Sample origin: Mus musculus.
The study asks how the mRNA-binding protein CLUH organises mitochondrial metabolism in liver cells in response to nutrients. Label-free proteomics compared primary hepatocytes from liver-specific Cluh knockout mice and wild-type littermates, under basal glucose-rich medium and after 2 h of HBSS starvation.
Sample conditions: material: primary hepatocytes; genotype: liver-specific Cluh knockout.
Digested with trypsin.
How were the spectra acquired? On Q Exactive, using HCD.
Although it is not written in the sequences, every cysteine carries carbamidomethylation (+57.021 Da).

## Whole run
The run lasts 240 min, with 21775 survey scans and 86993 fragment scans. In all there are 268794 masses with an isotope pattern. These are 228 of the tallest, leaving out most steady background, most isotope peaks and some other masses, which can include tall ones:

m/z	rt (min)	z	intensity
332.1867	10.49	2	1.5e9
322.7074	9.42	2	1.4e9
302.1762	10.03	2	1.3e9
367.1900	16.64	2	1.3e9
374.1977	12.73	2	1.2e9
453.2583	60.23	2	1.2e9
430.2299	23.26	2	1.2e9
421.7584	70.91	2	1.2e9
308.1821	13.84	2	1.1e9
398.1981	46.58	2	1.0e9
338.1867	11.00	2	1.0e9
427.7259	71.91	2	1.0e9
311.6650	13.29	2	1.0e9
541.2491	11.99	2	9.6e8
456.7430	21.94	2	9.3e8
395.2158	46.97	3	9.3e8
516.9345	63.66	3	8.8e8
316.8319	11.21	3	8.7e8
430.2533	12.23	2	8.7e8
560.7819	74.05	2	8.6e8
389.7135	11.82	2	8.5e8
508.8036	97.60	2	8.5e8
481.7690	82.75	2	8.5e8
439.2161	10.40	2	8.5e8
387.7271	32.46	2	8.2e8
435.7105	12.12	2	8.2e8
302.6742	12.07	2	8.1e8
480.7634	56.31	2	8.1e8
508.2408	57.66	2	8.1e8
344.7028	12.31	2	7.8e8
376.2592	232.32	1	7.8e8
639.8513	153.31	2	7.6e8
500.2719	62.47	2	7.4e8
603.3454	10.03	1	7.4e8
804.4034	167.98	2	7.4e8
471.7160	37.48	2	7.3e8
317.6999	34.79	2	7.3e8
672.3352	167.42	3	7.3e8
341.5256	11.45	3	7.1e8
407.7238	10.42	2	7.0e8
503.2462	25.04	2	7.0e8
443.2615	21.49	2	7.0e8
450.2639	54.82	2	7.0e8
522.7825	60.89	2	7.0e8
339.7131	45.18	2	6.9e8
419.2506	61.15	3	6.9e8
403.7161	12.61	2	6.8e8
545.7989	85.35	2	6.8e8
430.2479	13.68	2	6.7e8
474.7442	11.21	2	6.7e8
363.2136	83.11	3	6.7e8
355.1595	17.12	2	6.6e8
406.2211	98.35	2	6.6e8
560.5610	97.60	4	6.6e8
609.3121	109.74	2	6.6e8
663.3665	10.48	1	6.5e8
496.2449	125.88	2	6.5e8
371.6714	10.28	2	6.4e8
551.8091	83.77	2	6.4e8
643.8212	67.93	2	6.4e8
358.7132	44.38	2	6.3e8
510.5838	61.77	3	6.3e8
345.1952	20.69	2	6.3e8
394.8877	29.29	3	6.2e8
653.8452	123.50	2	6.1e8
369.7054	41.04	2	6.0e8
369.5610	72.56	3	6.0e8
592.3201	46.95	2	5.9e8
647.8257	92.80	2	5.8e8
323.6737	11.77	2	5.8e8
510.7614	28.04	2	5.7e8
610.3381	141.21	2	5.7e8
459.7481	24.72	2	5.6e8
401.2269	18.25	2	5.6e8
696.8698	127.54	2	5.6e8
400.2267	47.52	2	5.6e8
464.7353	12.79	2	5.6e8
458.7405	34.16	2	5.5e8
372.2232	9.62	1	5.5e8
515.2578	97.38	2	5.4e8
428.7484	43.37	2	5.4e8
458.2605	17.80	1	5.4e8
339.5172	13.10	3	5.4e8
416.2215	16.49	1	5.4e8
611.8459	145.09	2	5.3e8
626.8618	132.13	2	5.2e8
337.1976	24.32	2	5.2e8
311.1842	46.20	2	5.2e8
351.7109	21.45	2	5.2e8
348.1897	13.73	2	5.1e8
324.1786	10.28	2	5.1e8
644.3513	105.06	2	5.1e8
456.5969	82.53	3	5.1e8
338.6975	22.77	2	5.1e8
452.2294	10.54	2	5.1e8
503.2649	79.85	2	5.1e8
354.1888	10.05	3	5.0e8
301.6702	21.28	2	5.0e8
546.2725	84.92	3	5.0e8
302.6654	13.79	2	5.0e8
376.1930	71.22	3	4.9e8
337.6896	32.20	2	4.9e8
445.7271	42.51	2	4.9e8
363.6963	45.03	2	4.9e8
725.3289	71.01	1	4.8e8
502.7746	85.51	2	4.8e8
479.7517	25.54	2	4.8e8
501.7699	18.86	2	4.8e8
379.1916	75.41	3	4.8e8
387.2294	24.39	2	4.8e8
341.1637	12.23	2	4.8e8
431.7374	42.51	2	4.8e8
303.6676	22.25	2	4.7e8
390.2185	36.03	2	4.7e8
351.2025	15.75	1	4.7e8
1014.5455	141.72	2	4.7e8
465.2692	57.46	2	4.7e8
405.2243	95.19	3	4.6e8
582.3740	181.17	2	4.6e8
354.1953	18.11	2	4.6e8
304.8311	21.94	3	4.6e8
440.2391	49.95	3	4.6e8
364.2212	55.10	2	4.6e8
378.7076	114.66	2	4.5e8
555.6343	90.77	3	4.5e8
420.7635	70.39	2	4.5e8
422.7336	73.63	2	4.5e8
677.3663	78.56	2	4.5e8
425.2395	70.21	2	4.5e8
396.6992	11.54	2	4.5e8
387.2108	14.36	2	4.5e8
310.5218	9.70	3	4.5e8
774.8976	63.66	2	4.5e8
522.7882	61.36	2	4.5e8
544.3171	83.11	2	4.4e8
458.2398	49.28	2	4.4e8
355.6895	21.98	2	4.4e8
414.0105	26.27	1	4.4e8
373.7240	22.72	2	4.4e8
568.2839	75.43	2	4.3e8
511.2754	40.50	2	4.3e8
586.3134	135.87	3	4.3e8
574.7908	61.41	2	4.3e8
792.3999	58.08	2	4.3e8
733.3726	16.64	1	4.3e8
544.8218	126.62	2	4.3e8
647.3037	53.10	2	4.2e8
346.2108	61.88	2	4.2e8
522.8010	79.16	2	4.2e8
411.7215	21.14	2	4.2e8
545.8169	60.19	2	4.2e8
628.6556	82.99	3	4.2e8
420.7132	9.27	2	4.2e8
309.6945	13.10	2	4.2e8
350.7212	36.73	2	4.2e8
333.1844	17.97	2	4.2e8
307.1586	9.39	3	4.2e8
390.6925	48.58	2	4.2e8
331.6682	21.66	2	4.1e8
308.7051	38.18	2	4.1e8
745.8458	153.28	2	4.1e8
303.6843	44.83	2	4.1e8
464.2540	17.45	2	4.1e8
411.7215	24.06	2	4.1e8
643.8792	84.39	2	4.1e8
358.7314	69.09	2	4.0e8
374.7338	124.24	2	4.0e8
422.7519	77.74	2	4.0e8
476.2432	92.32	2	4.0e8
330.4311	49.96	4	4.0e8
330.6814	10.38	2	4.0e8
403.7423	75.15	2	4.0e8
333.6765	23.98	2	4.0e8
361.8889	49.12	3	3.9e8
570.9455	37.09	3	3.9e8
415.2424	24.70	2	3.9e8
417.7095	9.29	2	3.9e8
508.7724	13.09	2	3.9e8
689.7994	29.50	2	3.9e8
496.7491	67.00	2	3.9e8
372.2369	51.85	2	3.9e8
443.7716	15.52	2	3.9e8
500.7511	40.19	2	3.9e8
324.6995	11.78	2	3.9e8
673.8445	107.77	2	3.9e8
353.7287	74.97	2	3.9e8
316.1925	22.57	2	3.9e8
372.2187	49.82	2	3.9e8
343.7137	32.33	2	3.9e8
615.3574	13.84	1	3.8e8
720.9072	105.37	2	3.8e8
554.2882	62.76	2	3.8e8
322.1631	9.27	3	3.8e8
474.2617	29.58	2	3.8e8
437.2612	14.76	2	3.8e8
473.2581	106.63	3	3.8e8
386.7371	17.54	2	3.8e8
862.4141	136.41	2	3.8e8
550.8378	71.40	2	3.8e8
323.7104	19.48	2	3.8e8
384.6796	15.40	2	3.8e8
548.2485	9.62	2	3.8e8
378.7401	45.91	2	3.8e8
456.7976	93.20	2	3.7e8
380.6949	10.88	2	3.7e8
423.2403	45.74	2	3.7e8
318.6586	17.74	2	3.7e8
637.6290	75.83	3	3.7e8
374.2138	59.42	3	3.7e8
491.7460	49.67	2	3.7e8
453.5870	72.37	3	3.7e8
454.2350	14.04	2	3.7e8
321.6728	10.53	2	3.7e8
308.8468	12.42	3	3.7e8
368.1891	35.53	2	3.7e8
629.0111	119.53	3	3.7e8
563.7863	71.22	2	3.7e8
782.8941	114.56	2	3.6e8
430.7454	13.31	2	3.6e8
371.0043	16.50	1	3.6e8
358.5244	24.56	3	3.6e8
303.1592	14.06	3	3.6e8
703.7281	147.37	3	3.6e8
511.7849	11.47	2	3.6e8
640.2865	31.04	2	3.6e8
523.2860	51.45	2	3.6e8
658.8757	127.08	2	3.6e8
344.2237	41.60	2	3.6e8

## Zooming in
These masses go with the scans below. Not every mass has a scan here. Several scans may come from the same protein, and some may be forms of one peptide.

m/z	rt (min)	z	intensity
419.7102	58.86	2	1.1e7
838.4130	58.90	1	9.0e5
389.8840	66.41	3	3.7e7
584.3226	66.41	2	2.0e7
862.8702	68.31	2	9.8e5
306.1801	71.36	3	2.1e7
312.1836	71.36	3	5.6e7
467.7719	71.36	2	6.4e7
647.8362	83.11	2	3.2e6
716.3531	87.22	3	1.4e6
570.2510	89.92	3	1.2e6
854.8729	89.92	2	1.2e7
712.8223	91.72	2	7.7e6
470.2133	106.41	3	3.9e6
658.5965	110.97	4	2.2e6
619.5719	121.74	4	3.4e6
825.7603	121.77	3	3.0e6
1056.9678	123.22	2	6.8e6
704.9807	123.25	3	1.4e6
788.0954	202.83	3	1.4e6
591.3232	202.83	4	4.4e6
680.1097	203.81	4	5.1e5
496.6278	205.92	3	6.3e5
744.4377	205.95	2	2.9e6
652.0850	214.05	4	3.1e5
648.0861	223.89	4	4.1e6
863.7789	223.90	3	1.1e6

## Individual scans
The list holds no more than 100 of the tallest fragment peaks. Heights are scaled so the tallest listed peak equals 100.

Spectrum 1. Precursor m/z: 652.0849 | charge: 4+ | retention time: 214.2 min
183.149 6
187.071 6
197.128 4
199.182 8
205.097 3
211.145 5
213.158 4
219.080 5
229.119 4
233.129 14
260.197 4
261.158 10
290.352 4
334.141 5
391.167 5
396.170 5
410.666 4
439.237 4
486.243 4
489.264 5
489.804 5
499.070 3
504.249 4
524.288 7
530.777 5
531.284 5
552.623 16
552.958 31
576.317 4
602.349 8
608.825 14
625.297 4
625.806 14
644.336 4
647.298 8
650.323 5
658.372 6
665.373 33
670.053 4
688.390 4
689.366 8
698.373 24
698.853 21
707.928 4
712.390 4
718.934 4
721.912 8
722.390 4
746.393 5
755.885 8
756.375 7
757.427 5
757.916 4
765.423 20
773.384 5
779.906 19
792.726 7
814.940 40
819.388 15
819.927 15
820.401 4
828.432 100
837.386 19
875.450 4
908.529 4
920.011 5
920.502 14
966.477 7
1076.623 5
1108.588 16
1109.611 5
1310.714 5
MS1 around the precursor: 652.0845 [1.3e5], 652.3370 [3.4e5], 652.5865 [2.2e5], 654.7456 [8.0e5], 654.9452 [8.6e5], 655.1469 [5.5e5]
Annotation: y2 +LK at 260.197, y4++ +NF at 261.158, y5 +H at 658.372, y9 at 1108.588, y12++ +STV at 698.373, y13++ +Y at 779.906, y14++ +P at 828.432, y14+++ at 552.623, b2 +M(+15.99)A at 219.080, b4 +AT at 391.167, b5 +L at 504.249, b8 +FGE at 837.386, b22+++ at 820.401, y12-H2O++ at 689.366, b5-H2O at 486.243, b8-CH4SO at 773.384, int(FGE) at 334.141, y14+++ isotope at 552.958
Candidates, best first:
1. M(+15.99)AATLFGEIPYSTVHEALHNFLK	99%
Source protein: Regulator of microtubule dynamics protein 2 (Rmdn2, Q8BSE0)

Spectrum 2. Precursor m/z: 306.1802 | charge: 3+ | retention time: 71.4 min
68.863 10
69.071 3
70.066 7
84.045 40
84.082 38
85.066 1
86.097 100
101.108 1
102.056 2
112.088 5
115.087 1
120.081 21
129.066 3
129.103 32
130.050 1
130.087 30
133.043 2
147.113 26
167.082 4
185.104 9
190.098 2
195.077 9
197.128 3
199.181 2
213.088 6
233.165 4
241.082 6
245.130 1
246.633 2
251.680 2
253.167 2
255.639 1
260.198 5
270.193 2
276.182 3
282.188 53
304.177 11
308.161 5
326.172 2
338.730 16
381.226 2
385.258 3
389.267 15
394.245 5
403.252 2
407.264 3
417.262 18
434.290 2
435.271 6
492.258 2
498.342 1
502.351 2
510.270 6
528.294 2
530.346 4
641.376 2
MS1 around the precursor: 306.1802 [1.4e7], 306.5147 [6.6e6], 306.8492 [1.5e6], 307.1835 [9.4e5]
Annotation: y1 +K at 147.113, y2 +L at 260.198, y3 +F at 407.264, y4++ +R at 282.188, y5++ +I at 338.730, y6++ +E(-18.01) at 394.245, b2 +EE(-18.01) at 241.082, b4 +IR at 510.270, b4++ at 255.639, y1-H2O at 129.103, y1-NH3 at 130.087, b4-H2O at 492.258, b4-H2O++ at 246.633, a1 at 102.056, a2 at 213.088, a3 at 326.172, int(IR) at 270.193, int(RF-CO) at 276.182, int(RF) at 304.177, int(E(-18.01)IR) at 381.226, int(IRF) at 417.262, int(E(-18.01)IRF) at 528.294, int(IRFL) at 530.346, imm(E-H2O) at 84.045, imm(K-NH3) at 84.082, imm(L/I) at 86.097, imm(K) at 101.108, imm(R-NH3) at 112.088, imm(F) at 120.081
Candidates, best first:
1. EE(-18.01)IRFLK	65%
2. E(-18.01)EIRFLK	25%
The peaks do not settle the modification site.
Source protein: Regulator of microtubule dynamics protein 2 (Rmdn2, Q8BSE0)

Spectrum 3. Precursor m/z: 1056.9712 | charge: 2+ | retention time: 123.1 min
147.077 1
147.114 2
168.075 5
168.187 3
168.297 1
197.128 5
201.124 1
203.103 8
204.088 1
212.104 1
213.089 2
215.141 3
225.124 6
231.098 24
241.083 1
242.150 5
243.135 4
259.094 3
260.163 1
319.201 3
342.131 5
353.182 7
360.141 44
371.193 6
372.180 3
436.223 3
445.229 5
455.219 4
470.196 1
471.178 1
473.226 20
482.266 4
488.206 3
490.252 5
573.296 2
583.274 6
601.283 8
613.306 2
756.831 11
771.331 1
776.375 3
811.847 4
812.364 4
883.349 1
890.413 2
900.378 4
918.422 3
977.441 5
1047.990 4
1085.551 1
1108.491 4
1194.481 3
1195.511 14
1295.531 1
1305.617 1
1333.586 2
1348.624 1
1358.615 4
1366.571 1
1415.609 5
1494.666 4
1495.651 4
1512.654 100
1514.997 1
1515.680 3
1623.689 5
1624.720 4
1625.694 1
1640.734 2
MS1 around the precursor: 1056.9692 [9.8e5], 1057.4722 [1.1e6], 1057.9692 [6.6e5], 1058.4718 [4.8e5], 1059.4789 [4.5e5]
Annotation: y1 +K at 147.114, y3 +TA at 319.201, y4 +Y at 482.266, y5 +M at 613.306, y6 +Y at 776.375, y7 +N at 890.413, y8 +S at 977.441, y9 +M at 1108.491, y10 +S at 1195.511, y12 +GY at 1415.609, y13 +P at 1512.654, y13++ at 756.831, y14 +Q at 1640.734, b2 +TE at 231.098, b3 +E at 360.141, b4 +L at 473.226, b5 +Q at 601.283, b8 +PGY at 918.422, y2-NH3 at 201.124, y13-H2O at 1494.666, y13-NH3 at 1495.651, y14-NH3 at 1623.689, y14-H2O++ at 811.847, b2-H2O at 213.089, b3-H2O at 342.131, b4-H2O at 455.219, b5-H2O at 583.274, a2 at 203.103, a4 at 445.229, int(EL-CO) at 215.141, int(EL-H2O) at 225.124, int(EE-H2O) at 241.083, int(LQ) at 242.150, int(EL) at 243.135, int(EE) at 259.094, int(ELQ-H2O) at 353.182, int(ELQ) at 371.193, int(EEL) at 372.180
Candidates, best first:
1. TEELQPGYSMSNYMYTAK	99%
Source protein: Regulator of microtubule dynamics protein 2 (Rmdn2, Q8BSE0)

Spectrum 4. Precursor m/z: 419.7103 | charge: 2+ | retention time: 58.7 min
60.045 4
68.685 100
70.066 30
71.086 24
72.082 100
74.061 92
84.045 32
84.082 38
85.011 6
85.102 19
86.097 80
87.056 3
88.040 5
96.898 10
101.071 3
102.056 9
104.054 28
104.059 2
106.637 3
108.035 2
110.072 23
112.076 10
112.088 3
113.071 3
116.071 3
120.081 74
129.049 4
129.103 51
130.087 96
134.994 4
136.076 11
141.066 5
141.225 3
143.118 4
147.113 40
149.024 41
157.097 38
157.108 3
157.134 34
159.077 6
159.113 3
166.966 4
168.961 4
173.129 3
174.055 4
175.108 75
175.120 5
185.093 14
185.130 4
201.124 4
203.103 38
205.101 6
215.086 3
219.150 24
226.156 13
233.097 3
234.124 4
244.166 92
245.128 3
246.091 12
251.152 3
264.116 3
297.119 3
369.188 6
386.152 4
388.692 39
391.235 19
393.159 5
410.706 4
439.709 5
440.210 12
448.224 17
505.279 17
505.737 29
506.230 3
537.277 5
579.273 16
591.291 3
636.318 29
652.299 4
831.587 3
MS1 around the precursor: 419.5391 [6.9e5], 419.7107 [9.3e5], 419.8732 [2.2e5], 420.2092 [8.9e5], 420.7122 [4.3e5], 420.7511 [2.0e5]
Annotation: y1 +K at 147.113, y2 +P at 244.166, y3 +F at 391.235, y4 +N at 505.279, y5 +M at 636.318, y6++ +T at 369.188, b2 +TT at 203.103, y1-H2O at 129.103, y1-NH3 at 130.087, y2-H2O at 226.156, b2-H2O at 185.093, a1 at 74.061, a2 at 175.108, prec-H2O++ at 410.706, int(TM-CO) at 205.101, int(TM-H2O) at 215.086, int(TM) at 233.097, int(FP) at 245.128, int(MN) at 246.091, int(MNF) at 393.159, imm(P) at 70.066, imm(K-NH3) at 84.082, imm(N) at 87.056, imm(M) at 104.054, imm(F) at 120.081
Candidates, best first:
1. TTMNFPK	99%
Source protein: Regulator of microtubule dynamics protein 2 (Rmdn2, Q8BSE0)

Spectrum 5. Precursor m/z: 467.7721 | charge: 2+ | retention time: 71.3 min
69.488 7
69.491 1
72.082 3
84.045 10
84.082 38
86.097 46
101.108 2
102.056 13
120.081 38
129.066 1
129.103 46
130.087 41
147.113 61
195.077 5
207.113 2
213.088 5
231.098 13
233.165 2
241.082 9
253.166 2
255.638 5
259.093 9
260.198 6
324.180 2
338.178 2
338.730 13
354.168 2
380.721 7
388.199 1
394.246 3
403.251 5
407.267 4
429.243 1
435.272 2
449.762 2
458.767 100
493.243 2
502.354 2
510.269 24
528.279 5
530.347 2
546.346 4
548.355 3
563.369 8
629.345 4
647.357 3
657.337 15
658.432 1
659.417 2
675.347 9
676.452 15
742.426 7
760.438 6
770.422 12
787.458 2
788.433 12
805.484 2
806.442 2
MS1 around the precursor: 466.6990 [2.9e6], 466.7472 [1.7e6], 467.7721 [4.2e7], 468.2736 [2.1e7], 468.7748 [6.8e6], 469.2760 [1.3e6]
Annotation: y1 +K at 147.113, y2 +L at 260.198, y3 +F at 407.267, y4 +R at 563.369, y5 +I at 676.452, y5++ at 338.730, y6++ +E at 403.251, b2 +EE at 259.093, b4 +IR at 528.279, b5 +F at 675.347, b5++ at 338.178, b6 +L at 788.433, y1-H2O at 129.103, y1-NH3 at 130.087, y4-NH3 at 546.346, y6-H2O++ at 394.246, b2-H2O at 241.082, b3-H2O at 354.168, b4-H2O at 510.269, b4-H2O++ at 255.638, b5-H2O at 657.337, b6-H2O at 770.422, a1 at 102.056, a2 at 231.098, a5 at 647.357, a6 at 760.438, prec-H2O++ at 458.767, int(IRFL) at 530.347, imm(E-H2O) at 84.045, imm(K-NH3) at 84.082, imm(L/I) at 86.097, imm(K) at 101.108, imm(F) at 120.081
Candidates, best first:
1. EEIRFLK	99%
Source protein: Regulator of microtubule dynamics protein 2 (Rmdn2, Q8BSE0)

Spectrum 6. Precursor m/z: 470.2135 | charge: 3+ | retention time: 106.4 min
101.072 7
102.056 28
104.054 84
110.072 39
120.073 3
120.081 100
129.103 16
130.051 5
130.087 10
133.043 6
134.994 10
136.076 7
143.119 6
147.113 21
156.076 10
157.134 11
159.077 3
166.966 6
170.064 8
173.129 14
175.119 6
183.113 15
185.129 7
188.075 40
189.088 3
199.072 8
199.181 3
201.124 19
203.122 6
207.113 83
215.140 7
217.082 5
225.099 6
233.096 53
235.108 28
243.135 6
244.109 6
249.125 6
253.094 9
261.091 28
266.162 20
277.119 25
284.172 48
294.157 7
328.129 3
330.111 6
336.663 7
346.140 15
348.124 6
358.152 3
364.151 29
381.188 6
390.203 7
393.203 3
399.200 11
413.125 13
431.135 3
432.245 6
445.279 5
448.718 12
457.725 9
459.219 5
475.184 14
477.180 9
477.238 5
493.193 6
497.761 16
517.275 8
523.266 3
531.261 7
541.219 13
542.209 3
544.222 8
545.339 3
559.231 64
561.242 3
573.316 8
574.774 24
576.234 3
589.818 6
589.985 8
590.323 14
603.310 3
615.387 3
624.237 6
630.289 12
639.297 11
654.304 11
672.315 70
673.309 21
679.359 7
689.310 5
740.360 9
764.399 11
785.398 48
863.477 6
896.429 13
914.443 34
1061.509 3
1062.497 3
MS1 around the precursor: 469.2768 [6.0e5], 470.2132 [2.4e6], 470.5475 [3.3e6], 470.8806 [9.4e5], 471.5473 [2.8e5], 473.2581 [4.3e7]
Annotation: y1 +K at 147.113, y2 +H at 284.172, y3 +D at 399.200, y4 +C at 559.231, y5 +L at 672.315, y5++ at 336.663, y6 +L at 785.398, y6++ at 393.203, y7 +E at 914.443, y7++ at 457.725, y8 +F at 1061.509, y8++ at 531.261, y9++ +S at 574.774, y10++ +E at 639.297, b2 +ME at 261.091, b3 +S at 348.124, b5 +FE at 624.237, y1-H2O at 129.103, y1-NH3 at 130.087, y2-H2O at 266.162, y3-H2O at 381.188, y4-H2O at 541.219, y4-NH3 at 542.209, y5-H2O at 654.304, y7-H2O at 896.429, y7-H2O++ at 448.718, y10-H2O++ at 630.289, b3-H2O at 330.111, b4-H2O at 477.180, a2 at 233.096, int(ES-CO) at 189.088, int(ES-H2O) at 199.072, int(SF-CO) at 207.113, int(EL-CO) at 215.140, int(ES) at 217.082, int(DH-CO) at 225.099, int(SF) at 235.108, int(EL) at 243.135, int(FE-CO) at 249.125, int(DH) at 253.094, int(FE) at 277.119, int(ESF-H2O) at 346.140, int(ESF) at 364.151, int(FEL) at 390.203, int(CDH) at 413.125, int(SFEL) at 477.238, int(ESFE) at 493.193, imm(E) at 102.056, imm(M) at 104.054, imm(H) at 110.072, imm(F) at 120.081, imm(C(cam)) at 133.043
Candidates, best first:
1. MESFELLCDHK	99%
Source protein: Regulator of microtubule dynamics protein 2 (Rmdn2, Q8BSE0)

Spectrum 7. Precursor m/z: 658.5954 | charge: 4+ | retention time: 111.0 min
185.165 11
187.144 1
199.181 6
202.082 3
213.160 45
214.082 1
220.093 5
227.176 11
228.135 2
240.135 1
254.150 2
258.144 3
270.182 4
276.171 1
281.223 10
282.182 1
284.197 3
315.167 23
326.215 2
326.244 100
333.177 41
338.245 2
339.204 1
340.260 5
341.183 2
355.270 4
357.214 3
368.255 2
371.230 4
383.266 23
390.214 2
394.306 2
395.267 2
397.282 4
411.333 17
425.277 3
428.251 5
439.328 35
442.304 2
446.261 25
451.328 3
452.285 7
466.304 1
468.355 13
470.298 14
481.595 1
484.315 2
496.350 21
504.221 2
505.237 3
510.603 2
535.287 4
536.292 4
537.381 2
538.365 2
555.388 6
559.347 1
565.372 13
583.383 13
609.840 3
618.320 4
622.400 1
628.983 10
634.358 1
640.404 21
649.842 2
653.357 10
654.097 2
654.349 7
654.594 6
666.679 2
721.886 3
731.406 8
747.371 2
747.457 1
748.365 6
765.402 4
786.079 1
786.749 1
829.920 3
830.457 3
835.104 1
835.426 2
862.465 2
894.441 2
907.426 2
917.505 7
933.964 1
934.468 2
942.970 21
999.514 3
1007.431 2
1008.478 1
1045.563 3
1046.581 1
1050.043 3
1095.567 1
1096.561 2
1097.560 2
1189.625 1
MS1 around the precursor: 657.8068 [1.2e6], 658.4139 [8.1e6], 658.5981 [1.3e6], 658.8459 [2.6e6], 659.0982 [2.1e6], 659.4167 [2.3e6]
Annotation: y7++ at 446.261, y11++ at 609.840, y12++ +S at 653.357, y13++ +H at 721.886, y13+++ at 481.595, y14++ +S at 765.402, y14+++ at 510.603, y15++ +E at 829.920, y16++ +E at 894.441, y17++ +P at 942.970, y17+++ at 628.983, y18++ +L at 999.514, y18+++ at 666.679, y19++ +T at 1050.043, y22+++ +GSL at 786.079, y23+++ +F at 835.104, b2 +KF at 276.171, b6 at 634.358, b11 at 1189.625, y17-H2O++ at 933.964, y17-NH3++ at 934.468, prec-H2O++++ at 654.097, prec-NH3++++ at 654.349, prec-NH3++++ isotope at 654.594
Candidates, best first:
1. KFGSLTLPEESHSAQGASVVFQRR	99%
Source protein: Regulator of microtubule dynamics protein 2 (Rmdn2, Q8BSE0)

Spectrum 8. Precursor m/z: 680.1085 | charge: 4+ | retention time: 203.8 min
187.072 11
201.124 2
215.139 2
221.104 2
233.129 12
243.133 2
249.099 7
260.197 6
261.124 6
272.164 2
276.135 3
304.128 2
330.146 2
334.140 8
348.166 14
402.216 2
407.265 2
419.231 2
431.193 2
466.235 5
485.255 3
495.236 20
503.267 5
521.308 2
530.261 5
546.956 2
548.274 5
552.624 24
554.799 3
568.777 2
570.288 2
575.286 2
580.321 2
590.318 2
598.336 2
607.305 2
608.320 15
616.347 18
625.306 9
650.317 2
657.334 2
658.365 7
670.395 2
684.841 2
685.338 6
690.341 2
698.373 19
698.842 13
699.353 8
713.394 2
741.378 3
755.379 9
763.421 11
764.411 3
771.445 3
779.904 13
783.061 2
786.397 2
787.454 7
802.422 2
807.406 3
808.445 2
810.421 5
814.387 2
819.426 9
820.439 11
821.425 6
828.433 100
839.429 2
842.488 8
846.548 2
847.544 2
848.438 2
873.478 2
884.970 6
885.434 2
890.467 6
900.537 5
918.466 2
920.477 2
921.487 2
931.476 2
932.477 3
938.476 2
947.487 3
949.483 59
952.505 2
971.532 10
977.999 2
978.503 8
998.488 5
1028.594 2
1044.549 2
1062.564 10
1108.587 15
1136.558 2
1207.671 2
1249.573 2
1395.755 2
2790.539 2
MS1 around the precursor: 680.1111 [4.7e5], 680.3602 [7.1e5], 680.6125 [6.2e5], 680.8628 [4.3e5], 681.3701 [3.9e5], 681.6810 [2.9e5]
Relative to scan 1, this peptide measures about 112.09 Da heavier. Recurring here: scan 1's y2, y5, y9, y12++, y13++, y14++ and y14+++. Shifted by that mass: that scan's b4 to 503.267 (b5 here), b5 to 616.347 (b6 here), b8 to 949.483 (b9 here).
Annotation: y2 +LK at 260.197, y3 +F at 407.265, y4 +N at 521.308, y5 +H at 658.365, y6 +L at 771.445, y7 +A at 842.488, y8 +E at 971.532, y9 +H at 1108.587, y9++ at 554.799, y10 +V at 1207.671, y12 +ST at 1395.755, y12++ at 698.373, y13++ +Y at 779.904, y14++ +P at 828.433, y14+++ at 552.624, y15++ +I at 884.970, y15+++ at 590.318, y17++ +GE at 977.999, b4 at 402.216, b5 +T at 503.267, b6 +L at 616.347, b7 +F at 763.421, b8 +G at 820.439, b9 +E at 949.483, b10 +I at 1062.564, b17++ at 938.476, y14-H2O++ at 819.426, b5-H2O at 485.255, b5-H2O++ at 243.133, b6-H2O at 598.336, b8-H2O at 802.422, b9-H2O at 931.476, b9-H2O++ at 466.235, b10-H2O at 1044.549, a9 at 921.487, int(GE) at 187.072, int(TV) at 201.124, int(TL) at 215.139, int(PY-CO) at 233.129, int(PY) at 261.124, int(FGE) at 334.140, int(TLFG) at 419.231, int(PYSTV) at 548.274
Candidates, best first:
1. KMAATLFGEIPYSTVHEALHNFLK	99%
Source protein: Regulator of microtubule dynamics protein 2 (Rmdn2, Q8BSE0)

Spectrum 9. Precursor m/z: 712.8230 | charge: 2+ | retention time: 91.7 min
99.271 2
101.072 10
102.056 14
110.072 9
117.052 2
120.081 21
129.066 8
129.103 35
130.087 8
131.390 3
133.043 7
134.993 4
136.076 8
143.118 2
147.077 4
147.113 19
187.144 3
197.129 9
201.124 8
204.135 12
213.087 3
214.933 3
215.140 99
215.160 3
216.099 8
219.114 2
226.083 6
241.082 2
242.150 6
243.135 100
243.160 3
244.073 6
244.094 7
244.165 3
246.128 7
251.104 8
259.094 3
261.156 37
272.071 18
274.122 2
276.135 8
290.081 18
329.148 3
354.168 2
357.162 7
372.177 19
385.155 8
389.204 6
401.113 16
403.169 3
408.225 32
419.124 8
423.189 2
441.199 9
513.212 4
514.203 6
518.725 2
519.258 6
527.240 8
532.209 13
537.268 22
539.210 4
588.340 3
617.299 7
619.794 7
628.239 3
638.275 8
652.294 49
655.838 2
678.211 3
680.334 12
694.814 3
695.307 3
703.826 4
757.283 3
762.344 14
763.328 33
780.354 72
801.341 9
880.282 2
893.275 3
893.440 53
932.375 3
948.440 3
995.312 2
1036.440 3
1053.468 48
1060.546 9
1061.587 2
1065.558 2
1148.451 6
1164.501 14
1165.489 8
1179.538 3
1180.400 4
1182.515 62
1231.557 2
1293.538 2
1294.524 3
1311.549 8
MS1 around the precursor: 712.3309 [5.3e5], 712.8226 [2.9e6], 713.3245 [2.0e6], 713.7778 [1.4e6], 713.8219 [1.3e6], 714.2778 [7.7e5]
Annotation: y1 +K at 147.113, y2 +G at 204.135, y3 +G at 261.156, y4 +F at 408.225, y5 +E at 537.268, y6 +D at 652.294, y7 +Q at 780.354, y8 +I at 893.440, y9 +C at 1053.468, y9++ at 527.240, y10 +E at 1182.515, y11 +E at 1311.549, b2 +LE at 243.135, b3 +E at 372.177, b4 +C at 532.209, b9 at 1164.501, y1-H2O at 129.103, y1-NH3 at 130.087, y5-H2O at 519.258, y7-H2O at 762.344, y7-NH3 at 763.328, y9-NH3 at 1036.440, y9-NH3++ at 518.725, y10-NH3 at 1165.489, y11-H2O at 1293.538, y11-NH3 at 1294.524, b3-H2O at 354.168, b4-H2O at 514.203, a2 at 215.140, int(QD-CO) at 216.099, int(EE-H2O) at 241.082, int(IQ) at 242.150, int(QD) at 244.094, int(CI-CO) at 246.128, int(EE) at 259.094, int(EC-H2O) at 272.071, int(CI) at 274.122, int(EC) at 290.081, int(ECI-H2O) at 385.155, int(EEC-H2O) at 401.113, int(ECI) at 403.169, int(EEC) at 419.124, imm(Q) at 101.072, imm(E) at 102.056, imm(F) at 120.081, imm(C(cam)) at 133.043
Candidates, best first:
1. LEECIQDEFGGK	99%
Source protein: Regulator of microtubule dynamics protein 2 (Rmdn2, Q8BSE0)

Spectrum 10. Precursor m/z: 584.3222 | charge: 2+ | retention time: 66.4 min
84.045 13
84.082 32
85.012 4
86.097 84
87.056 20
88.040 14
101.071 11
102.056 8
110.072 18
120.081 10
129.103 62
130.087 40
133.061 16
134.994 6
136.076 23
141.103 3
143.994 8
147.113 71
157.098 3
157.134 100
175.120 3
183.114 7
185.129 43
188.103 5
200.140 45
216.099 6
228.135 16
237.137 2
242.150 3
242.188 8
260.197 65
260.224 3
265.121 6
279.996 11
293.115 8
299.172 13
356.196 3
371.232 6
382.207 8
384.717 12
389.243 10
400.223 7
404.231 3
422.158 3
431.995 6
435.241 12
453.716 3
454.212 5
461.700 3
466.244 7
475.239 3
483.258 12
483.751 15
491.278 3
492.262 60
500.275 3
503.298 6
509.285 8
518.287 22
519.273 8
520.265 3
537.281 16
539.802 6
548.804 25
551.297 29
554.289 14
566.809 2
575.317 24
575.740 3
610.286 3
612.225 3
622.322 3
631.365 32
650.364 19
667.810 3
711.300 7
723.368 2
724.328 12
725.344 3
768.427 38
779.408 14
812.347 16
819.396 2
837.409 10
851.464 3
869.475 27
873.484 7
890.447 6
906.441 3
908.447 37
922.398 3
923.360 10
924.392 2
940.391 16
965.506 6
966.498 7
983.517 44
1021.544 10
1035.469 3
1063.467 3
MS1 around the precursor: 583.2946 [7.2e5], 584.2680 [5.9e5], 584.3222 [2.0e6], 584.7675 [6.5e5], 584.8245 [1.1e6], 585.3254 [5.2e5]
Annotation: y1 +K at 147.113, y2 +L at 260.197, y3 +E at 389.243, y4 +E at 518.287, y5 +I at 631.365, y6 +H at 768.427, y6++ at 384.717, y7 +T at 869.475, y7++ at 435.241, y8 +N at 983.517, y8++ at 492.262, y9++ +L at 548.804, b2 +AL at 185.129, b3 +N at 299.172, b4 +T at 400.223, b5 +H at 537.281, b6 +I at 650.364, b7 +E at 779.408, b8 +E at 908.447, y1-H2O at 129.103, y1-NH3 at 130.087, y2-H2O at 242.188, y3-H2O at 371.232, y4-H2O at 500.275, y7-H2O at 851.464, y8-H2O at 965.506, y8-NH3 at 966.498, y8-H2O++ at 483.258, y8-NH3++ at 483.751, y9-H2O++ at 539.802, b4-H2O at 382.207, b5-H2O at 519.273, b8-H2O at 890.447, a2 at 157.134, a5 at 509.285, prec-H2O++ at 575.317, int(NT-CO) at 188.103, int(LN-CO) at 200.140, int(NT) at 216.099, int(LN) at 228.135, int(LNTH) at 466.244, imm(E-H2O) at 84.045, imm(K-NH3) at 84.082, imm(L/I) at 86.097, imm(N) at 87.056, imm(E) at 102.056, imm(H) at 110.072
Candidates, best first:
1. ALNTHIEELK	99%
Source protein: Regulator of microtubule dynamics protein 2 (Rmdn2, Q8BSE0)

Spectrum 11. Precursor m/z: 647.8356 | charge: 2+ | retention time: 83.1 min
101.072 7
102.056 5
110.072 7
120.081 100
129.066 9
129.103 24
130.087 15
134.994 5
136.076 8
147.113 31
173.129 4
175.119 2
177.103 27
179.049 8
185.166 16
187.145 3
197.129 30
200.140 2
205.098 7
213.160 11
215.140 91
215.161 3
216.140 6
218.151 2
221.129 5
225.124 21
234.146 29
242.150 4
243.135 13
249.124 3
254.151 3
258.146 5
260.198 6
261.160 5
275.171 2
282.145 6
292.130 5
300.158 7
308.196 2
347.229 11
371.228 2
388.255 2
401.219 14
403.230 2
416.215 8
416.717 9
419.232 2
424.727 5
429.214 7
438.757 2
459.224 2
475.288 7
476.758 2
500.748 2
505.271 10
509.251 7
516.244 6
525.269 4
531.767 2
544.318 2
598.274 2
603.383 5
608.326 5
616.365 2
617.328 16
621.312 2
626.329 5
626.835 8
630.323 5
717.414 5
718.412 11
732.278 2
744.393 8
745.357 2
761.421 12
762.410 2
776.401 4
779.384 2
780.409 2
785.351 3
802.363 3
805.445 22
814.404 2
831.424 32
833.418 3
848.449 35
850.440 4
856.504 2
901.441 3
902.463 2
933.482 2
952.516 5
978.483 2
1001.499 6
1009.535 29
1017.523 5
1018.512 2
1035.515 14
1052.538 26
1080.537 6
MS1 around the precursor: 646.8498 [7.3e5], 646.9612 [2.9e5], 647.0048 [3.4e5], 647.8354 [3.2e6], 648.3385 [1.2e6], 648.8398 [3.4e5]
Annotation: no assignments
Candidates, best first: unassigned

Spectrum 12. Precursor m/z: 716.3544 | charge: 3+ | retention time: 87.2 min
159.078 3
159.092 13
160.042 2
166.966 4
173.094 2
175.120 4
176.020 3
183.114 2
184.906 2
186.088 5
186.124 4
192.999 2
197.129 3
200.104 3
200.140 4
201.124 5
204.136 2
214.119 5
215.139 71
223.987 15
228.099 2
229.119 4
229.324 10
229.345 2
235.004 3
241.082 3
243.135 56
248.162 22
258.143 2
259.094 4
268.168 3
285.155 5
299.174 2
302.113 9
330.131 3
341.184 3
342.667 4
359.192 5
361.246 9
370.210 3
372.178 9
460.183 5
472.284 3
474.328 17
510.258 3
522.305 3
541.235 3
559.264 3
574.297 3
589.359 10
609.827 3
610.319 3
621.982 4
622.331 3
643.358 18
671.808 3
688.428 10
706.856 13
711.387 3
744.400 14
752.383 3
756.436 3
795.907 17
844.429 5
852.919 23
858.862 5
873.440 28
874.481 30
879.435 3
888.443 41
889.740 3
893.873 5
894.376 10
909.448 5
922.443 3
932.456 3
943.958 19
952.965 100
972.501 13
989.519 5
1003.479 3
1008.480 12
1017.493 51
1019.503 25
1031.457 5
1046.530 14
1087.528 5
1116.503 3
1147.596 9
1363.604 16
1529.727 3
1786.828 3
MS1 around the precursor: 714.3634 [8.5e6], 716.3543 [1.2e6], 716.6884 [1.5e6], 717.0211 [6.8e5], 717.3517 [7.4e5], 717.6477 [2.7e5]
Annotation: y2 +TK at 248.162, y3 +L at 361.246, y4 +L at 474.328, y5 +D at 589.359, y6 +V at 688.428, y8 +GE at 874.481, y9 +D at 989.519, y10 +G at 1046.530, y11 +T at 1147.596, y11++ at 574.297, y15++ at 795.907, y16++ +N at 852.919, y17++ +A at 888.443, y18++ +E at 952.965, y19++ +E at 1017.493, b2 +IE at 243.135, b3 +E at 372.178, b17 at 1786.828, y9-NH3 at 972.501, y17-H2O++ at 879.435, y18-H2O++ at 943.958, y19-H2O++ at 1008.480, b7-H2O at 752.383, a2 at 215.139, int(TG) at 159.078, int(AN) at 186.088, int(EV-CO) at 201.124, int(EV) at 229.119, int(EE-H2O) at 241.082, int(EE) at 259.094, int(EEA) at 330.131
Candidates, best first:
1. IEEANGRETTGDGEVDLLTK	99%
Source protein: ATP-binding cassette sub-family F member 2 (Abcf2, Q99LE6)

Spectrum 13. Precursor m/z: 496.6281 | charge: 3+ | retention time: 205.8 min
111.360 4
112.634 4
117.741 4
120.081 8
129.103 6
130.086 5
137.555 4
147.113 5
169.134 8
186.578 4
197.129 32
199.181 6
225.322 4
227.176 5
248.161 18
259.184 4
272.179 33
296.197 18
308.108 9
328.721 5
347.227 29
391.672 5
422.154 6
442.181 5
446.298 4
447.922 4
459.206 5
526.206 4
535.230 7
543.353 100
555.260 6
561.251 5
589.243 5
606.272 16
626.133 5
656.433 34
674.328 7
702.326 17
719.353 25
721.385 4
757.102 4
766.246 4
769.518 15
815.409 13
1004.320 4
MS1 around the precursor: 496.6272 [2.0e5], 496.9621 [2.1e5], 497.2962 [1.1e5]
Annotation: y1 +K at 147.113, y2 +T at 248.161, y3 +V at 347.227, y4 +V at 446.298, y5 +P at 543.353, y5++ at 272.179, y6 +L at 656.433, y6++ at 328.721, y7 +L at 769.518, b2 +FC at 308.108, b3 +N at 422.154, b4 +L at 535.230, b5 +A at 606.272, b6 +L at 719.353, y1-H2O at 129.103, y1-NH3 at 130.086, b5-NH3 at 589.243, b6-NH3 at 702.326, b7-NH3 at 815.409, int(PV-CO) at 169.134, int(PV) at 197.129, int(LL-CO) at 199.181, int(LL) at 227.176, int(PVV) at 296.197, imm(F) at 120.081
Candidates, best first:
1. FCNLALLLPVVTK	99%
Source protein: Regulator of microtubule dynamics protein 2 (Rmdn2, Q8BSE0)

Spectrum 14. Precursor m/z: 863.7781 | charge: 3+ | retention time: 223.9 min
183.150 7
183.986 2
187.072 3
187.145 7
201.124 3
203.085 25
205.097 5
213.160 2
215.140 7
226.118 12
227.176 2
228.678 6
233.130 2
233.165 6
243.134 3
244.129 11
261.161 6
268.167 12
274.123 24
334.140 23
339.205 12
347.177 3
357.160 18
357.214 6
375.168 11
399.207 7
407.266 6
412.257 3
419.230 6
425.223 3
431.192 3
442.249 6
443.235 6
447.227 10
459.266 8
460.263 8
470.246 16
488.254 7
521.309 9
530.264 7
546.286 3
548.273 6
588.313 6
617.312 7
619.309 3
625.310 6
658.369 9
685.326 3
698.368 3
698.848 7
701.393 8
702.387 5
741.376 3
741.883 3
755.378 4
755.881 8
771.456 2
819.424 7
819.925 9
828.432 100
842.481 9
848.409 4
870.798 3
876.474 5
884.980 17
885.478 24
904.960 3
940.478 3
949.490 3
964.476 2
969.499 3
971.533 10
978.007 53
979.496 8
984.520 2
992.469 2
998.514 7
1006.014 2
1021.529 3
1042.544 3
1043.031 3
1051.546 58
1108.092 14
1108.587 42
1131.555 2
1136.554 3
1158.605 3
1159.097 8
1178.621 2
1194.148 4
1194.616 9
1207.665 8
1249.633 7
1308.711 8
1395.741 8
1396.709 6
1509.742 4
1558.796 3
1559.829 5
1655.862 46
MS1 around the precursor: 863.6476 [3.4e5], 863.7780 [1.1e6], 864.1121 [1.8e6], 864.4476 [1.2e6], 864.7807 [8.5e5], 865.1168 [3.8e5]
Against scan 1, this peptide measures about 16.00 Da lighter. Recurring here: scan 1's y4++, y5, y9, y12++ and y14++. Shifted by that mass: scan 1's b2 to 203.085, b4 to 375.168, b5 to 488.254.
Annotation: y3 +FLK at 407.266, y4 +N at 521.309, y4++ at 261.161, y5 +H at 658.369, y6 +L at 771.456, y7 +A at 842.481, y8 +E at 971.533, y9 +H at 1108.587, y10 +V at 1207.665, y11 +T at 1308.711, y12 +S at 1395.741, y12++ at 698.368, y13 +Y at 1558.796, y14 +P at 1655.862, y14++ at 828.432, y15++ +I at 884.980, y16++ +E at 949.490, y17++ +G at 978.007, y18++ +F at 1051.546, y19++ +L at 1108.092, y20++ +T at 1158.605, b2 +MA at 203.085, b3 +A at 274.123, b4 +T at 375.168, b5 +L at 488.254, y9-NH3++ at 546.286, y14-H2O++ at 819.424, y14-NH3++ at 819.925, y15-NH3++ at 876.474, y16-H2O++ at 940.478, y17-NH3++ at 969.499, y18-H2O++ at 1042.544, y18-NH3++ at 1043.031, b4-H2O at 357.160, b5-H2O at 470.246, b6-H2O at 617.312, a4 at 347.177, a5 at 460.263, int(GE) at 187.072, int(TL-CO) at 187.145, int(TV) at 201.124, int(FG) at 205.097, int(TL) at 215.140, int(AAT-H2O) at 226.118, int(EI) at 243.134, int(AAT) at 244.129, int(FGE) at 334.140, int(AATL) at 357.214, int(TLFG) at 419.230, int(LFGE) at 447.227, int(PYSTV) at 548.273, y15++ isotope at 885.478
Candidates, best first:
1. MAATLFGEIPYSTVHEALHNFLK	99%
Source protein: Regulator of microtubule dynamics protein 2 (Rmdn2, Q8BSE0)

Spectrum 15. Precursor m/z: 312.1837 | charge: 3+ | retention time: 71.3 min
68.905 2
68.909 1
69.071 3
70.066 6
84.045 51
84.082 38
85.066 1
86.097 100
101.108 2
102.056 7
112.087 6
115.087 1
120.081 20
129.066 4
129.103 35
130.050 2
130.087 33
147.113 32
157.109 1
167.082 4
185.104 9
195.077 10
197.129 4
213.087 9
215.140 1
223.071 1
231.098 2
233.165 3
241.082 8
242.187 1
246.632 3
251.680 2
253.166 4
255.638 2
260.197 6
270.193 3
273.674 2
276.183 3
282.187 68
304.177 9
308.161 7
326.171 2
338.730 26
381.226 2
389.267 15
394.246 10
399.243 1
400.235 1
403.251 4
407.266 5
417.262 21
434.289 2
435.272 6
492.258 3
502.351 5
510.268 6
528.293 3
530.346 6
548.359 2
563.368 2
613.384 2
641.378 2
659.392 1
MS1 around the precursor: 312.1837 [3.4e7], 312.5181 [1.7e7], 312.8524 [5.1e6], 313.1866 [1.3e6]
Same neutral mass as scan 5, at another charge and at about the same time. Shared peaks include scan 5's y1, y2, y3, y4, y5++ and y6++.
Annotation: y1 +K at 147.113, y2 +L at 260.197, y3 +F at 407.266, y4 +R at 563.368, y4++ at 282.187, y5++ +I at 338.730, y6++ +E at 403.251, y1-H2O at 129.103, y1-NH3 at 130.087, y2-H2O at 242.187, y4-NH3++ at 273.674, y6-H2O++ at 394.246, b2-H2O at 241.082, b4-H2O at 510.268, b4-H2O++ at 255.638, a1 at 102.056, a2 at 231.098, int(IR) at 270.193, int(RF-CO) at 276.183, int(RF) at 304.177, int(IRF) at 417.262, int(IRFL) at 530.346, imm(E-H2O) at 84.045, imm(K-NH3) at 84.082, imm(L/I) at 86.097, imm(K) at 101.108, imm(R-NH3) at 112.087, imm(F) at 120.081
Candidates, best first:
1. EEIRFLK	99%
Source protein: Regulator of microtubule dynamics protein 2 (Rmdn2, Q8BSE0)

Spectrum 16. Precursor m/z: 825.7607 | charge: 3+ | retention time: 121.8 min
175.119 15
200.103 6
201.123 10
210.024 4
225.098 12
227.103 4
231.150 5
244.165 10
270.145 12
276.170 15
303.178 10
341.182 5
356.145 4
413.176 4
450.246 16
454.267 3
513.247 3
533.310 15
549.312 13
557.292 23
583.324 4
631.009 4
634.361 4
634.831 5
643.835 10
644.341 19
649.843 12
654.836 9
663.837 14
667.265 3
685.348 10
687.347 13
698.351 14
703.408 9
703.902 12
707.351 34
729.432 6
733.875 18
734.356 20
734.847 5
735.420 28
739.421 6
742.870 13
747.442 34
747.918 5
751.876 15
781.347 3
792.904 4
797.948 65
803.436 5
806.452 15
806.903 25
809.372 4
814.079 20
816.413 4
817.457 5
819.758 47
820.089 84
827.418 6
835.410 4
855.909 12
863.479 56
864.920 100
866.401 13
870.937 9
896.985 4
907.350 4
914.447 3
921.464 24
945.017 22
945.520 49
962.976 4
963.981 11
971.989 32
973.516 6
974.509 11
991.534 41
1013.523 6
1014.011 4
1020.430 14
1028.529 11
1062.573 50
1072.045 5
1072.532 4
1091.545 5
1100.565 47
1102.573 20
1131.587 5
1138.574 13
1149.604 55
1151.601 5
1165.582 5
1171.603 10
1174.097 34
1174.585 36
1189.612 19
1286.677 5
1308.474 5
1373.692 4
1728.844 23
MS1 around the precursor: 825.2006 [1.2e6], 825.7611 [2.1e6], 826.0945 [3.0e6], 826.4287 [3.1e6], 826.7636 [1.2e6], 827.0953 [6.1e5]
Against scan 7, the neutral mass is about 156.09 Da lighter. Recurring here: scan 7's b2, b6 and b11. Moved by the same mass, divided by the ion's charge: that scan's y13++ to 643.835 (y12++ here), y14++ to 687.347 (y13++ here), y15++ to 751.876 (y14++ here), y17++ to 864.920 (y16++ here), y18++ to 921.464 (y17++ here).
Annotation: y1 +R at 175.119, y2 +Q at 303.178, y3 +F at 450.246, y4 +V at 549.312, y6 +SV at 735.420, y7 +A at 806.452, y8 +G at 863.479, y9 +Q at 991.534, y10 +A at 1062.573, y11 +S at 1149.604, y12 +H at 1286.677, y12++ at 643.835, y13 +S at 1373.692, y13++ at 687.347, y14++ +E at 751.876, y16 +PE at 1728.844, y16++ at 864.920, y17++ +L at 921.464, y18++ +T at 971.989, y19++ +L at 1028.529, y20++ +S at 1072.045, y21++ +G at 1100.565, y22++ +F at 1174.097, b2 +KF at 276.170, b5 +GSL at 533.310, b6 +T at 634.361, b7 +L at 747.442, b10 +PEE at 1102.573, b11 +S at 1189.612, b12++ +H at 663.837, b13++ +S at 707.351, b14++ +A at 742.870, b15++ +Q at 806.903, b16++ +G at 835.410, b17++ +A at 870.937, b18++ +S at 914.447, b19++ +V at 963.981, b20++ +V at 1013.523, y9-H2O at 973.516, y9-NH3 at 974.509, y11-H2O at 1131.587, y12-H2O++ at 634.831, y16-H2O++ at 855.909, y18-H2O++ at 962.976, y21-H2O++ at 1091.545, y22-NH3++ at 1165.582, b7-H2O at 729.432, b11-H2O at 1171.603, b12-H2O++ at 654.836, b13-H2O++ at 698.351, b14-H2O++ at 733.875, b14-NH3++ at 734.356, prec-H2O+++ at 819.758, prec-NH3+++ at 820.089, int(AQ) at 200.103, int(SL) at 201.123, int(SH) at 225.098, int(PE) at 227.103, int(PEE) at 356.145, int(PEESHS) at 667.265
Candidates, best first:
1. KFGSLTLPEESHSAQGASVVFQR	99%
Source protein: Regulator of microtubule dynamics protein 2 (Rmdn2, Q8BSE0)

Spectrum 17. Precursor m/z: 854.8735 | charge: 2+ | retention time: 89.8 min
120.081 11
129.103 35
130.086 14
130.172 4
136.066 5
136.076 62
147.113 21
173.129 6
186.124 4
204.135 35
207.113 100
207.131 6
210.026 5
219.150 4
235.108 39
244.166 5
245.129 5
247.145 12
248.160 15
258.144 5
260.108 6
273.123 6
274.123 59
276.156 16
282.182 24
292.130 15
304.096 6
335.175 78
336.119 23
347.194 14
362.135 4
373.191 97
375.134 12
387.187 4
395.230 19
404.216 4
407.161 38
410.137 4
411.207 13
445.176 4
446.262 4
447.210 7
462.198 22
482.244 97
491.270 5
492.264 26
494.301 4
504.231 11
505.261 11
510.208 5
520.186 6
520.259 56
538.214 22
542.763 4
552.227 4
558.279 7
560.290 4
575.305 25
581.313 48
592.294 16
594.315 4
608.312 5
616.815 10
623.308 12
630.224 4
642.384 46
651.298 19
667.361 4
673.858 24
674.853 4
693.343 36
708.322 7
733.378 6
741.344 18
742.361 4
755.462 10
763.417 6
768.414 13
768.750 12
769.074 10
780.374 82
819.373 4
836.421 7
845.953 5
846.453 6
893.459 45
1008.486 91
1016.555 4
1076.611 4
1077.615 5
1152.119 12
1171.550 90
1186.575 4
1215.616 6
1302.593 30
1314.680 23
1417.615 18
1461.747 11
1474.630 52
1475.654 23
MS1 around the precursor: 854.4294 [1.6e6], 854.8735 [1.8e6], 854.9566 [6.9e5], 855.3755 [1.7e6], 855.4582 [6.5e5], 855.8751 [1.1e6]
Annotation: y1 +K at 147.113, y2 +E at 276.156, y3 +Q at 404.216, y4 +T at 505.261, y5 +S at 592.294, y6 +T at 693.343, y7 +S at 780.374, y8 +L at 893.459, y9 +D at 1008.486, y10 +Y at 1171.550, y11 +M at 1302.593, y12 +D at 1417.615, y13 +G at 1474.630, b2 +AY at 235.108, b3 +G at 292.130, b4 +D at 407.161, y1-H2O at 129.103, y1-NH3 at 130.086, y2-H2O at 258.144, y3-NH3 at 387.187, b5-H2O at 520.186, a2 at 207.113, int(GDM) at 304.096, int(YGD) at 336.119, int(DMY) at 410.137, imm(Y) at 136.076
Candidates, best first:
1. AYGDMYDLSTSTQEK	99%
Source protein: Regulator of microtubule dynamics protein 2 (Rmdn2, Q8BSE0)

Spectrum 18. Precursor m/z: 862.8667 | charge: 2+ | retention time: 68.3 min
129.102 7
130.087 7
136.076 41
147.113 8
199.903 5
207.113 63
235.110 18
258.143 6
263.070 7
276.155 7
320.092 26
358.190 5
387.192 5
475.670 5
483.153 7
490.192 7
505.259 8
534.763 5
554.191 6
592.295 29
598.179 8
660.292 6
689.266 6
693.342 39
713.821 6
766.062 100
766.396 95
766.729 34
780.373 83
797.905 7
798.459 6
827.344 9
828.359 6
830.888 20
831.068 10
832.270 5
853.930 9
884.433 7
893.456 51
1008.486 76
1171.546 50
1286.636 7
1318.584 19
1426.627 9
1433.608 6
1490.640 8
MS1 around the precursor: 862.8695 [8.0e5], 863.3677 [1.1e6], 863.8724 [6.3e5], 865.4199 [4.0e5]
Relative to scan 17, the neutral mass is about 15.99 Da heavier. The peaks in common include scan 17's y2, y4, y5, y6, y7, y8, y9 and y10. Moved by the same mass: scan 17's y11 to 1318.584, y12 to 1433.608, y13 to 1490.640.
Annotation: y1 +K at 147.113, y2 +E at 276.155, y4 +TQ at 505.259, y5 +S at 592.295, y6 +T at 693.342, y7 +S at 780.373, y8 +L at 893.456, y9 +D at 1008.486, y10 +Y at 1171.546, y11 +M(+15.99) at 1318.584, y12 +D at 1433.608, y13 +G at 1490.640, y14++ +Y at 827.344, b2 +AY at 235.110, b5 +GDM(+15.99) at 554.191, y1-H2O at 129.102, y1-NH3 at 130.087, y2-H2O at 258.143, y3-NH3 at 387.192, y13-CH4SO at 1426.627, b5-CH4SO at 490.192, a2 at 207.113, int(DM(+15.99)) at 263.070, int(GDM(+15.99)) at 320.092, int(YGDM(+15.99)) at 483.153, imm(Y) at 136.076
Candidates, best first:
1. AYGDM(+15.99)YDLSTSTQEK	99%
Source protein: Regulator of microtubule dynamics protein 2 (Rmdn2, Q8BSE0)

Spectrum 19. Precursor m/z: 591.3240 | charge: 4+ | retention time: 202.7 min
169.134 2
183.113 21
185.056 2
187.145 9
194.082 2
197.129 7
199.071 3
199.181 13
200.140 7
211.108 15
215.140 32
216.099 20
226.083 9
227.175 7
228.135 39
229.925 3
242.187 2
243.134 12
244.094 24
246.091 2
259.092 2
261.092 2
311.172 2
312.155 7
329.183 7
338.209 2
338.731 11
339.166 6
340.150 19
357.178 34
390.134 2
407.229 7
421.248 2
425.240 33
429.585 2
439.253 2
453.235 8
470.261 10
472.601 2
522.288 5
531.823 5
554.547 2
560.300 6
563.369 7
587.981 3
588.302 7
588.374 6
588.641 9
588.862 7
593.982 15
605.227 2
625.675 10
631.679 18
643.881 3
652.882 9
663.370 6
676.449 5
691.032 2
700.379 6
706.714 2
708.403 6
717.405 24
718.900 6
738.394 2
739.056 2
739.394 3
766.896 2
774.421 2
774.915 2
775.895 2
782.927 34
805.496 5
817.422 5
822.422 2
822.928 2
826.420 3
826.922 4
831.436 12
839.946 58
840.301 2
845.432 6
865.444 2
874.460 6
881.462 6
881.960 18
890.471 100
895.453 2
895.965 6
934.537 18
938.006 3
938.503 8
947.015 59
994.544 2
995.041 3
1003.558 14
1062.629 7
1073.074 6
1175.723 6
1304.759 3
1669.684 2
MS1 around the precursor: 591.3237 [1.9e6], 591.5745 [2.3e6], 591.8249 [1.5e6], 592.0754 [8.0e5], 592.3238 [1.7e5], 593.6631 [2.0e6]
Relative to scan 5, this peptide measures about 1427.74 Da heavier. The peaks in common include scan 5's y4, y5 and y5++.
Annotation: y4 at 563.369, y5 +I at 676.449, y5++ at 338.731, y6 +E at 805.496, y7 +E at 934.537, y8 +K at 1062.629, y8++ at 531.823, y9 +L at 1175.723, y10 +E at 1304.759, y10++ at 652.882, y11++ +E at 717.405, y12++ +M at 782.927, y12+++ at 522.288, y13++ +N at 839.946, y13+++ at 560.300, y14++ +T at 890.471, y14+++ at 593.982, y15++ +L at 947.015, y15+++ at 631.679, y16++ +L at 1003.558, b2 +LN at 228.135, b3 +E at 357.178, b4 +L at 470.261, b18+++ at 739.394, y2-H2O at 242.187, y10-H2O++ at 643.881, y11-H2O++ at 708.403, y12-NH3++ at 774.421, y13-NH3++ at 831.436, y14-H2O++ at 881.462, y14-NH3++ at 881.960, y15-H2O++ at 938.006, y15-NH3++ at 938.503, y16-H2O++ at 994.544, y16-NH3++ at 995.041, b2-NH3 at 211.108, b3-H2O at 339.166, b3-NH3 at 340.150, b4-NH3 at 453.235, a2 at 200.140, a3 at 329.183, int(LT-CO) at 187.145, int(LT-H2O) at 197.129, int(LL-CO) at 199.181, int(LT) at 215.140, int(TN) at 216.099, int(NE-H2O) at 226.083, int(LL) at 227.175, int(EL) at 243.134, int(NE) at 244.094, int(NM) at 246.091, int(EE) at 259.092, int(ME) at 261.092, int(MEE) at 390.134
Candidates, best first:
1. LNELLTNMEELKEEIRFLK	99%
Source protein: Regulator of microtubule dynamics protein 2 (Rmdn2, Q8BSE0)

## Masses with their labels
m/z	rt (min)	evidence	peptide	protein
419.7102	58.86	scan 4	TTMNFPK	Rmdn2
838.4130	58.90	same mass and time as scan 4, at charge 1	TTMNFPK	Rmdn2
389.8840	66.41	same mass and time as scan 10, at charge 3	ALNTHIEELK	Rmdn2
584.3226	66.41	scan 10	ALNTHIEELK	Rmdn2
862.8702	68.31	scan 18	AYGDM(+15.99)YDLSTSTQEK	Rmdn2
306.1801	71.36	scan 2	EE(-18.01)IRFLK (site uncertain)	Rmdn2
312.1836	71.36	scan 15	EEIRFLK	Rmdn2
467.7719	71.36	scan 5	EEIRFLK	Rmdn2
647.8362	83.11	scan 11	not assigned	-
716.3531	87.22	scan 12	IEEANGRETTGDGEVDLLTK	Abcf2
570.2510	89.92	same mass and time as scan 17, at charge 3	AYGDMYDLSTSTQEK	Rmdn2
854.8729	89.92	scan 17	AYGDMYDLSTSTQEK	Rmdn2
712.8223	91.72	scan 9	LEECIQDEFGGK	Rmdn2
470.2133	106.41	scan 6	MESFELLCDHK	Rmdn2
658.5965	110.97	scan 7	KFGSLTLPEESHSAQGASVVFQRR	Rmdn2
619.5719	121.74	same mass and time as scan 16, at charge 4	KFGSLTLPEESHSAQGASVVFQR	Rmdn2
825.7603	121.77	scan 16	KFGSLTLPEESHSAQGASVVFQR	Rmdn2
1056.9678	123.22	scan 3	TEELQPGYSMSNYMYTAK	Rmdn2
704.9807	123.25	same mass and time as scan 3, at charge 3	TEELQPGYSMSNYMYTAK	Rmdn2
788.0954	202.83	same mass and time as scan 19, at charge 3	LNELLTNMEELKEEIRFLK	Rmdn2
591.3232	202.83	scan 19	LNELLTNMEELKEEIRFLK	Rmdn2
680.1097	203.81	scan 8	KMAATLFGEIPYSTVHEALHNFLK	Rmdn2
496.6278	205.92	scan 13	FCNLALLLPVVTK	Rmdn2
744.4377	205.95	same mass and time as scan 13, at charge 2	FCNLALLLPVVTK	Rmdn2
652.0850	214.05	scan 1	M(+15.99)AATLFGEIPYSTVHEALHNFLK	Rmdn2
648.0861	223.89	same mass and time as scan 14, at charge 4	MAATLFGEIPYSTVHEALHNFLK	Rmdn2
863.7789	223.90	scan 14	MAATLFGEIPYSTVHEALHNFLK	Rmdn2

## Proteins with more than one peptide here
- Scans 1, 2, 3, 4, 5, 6, 7, 8, 9, 10, 13, 14, 15, 16, 17, 18 and 19: 13 peptides of Regulator of microtubule dynamics protein 2 (Rmdn2, Q8BSE0). These scans cover residues 35-41, 48-71, 79-97, 103-114, 169-178, 197-207, 223-237, 325-366 and 380-392 of its 410 residues.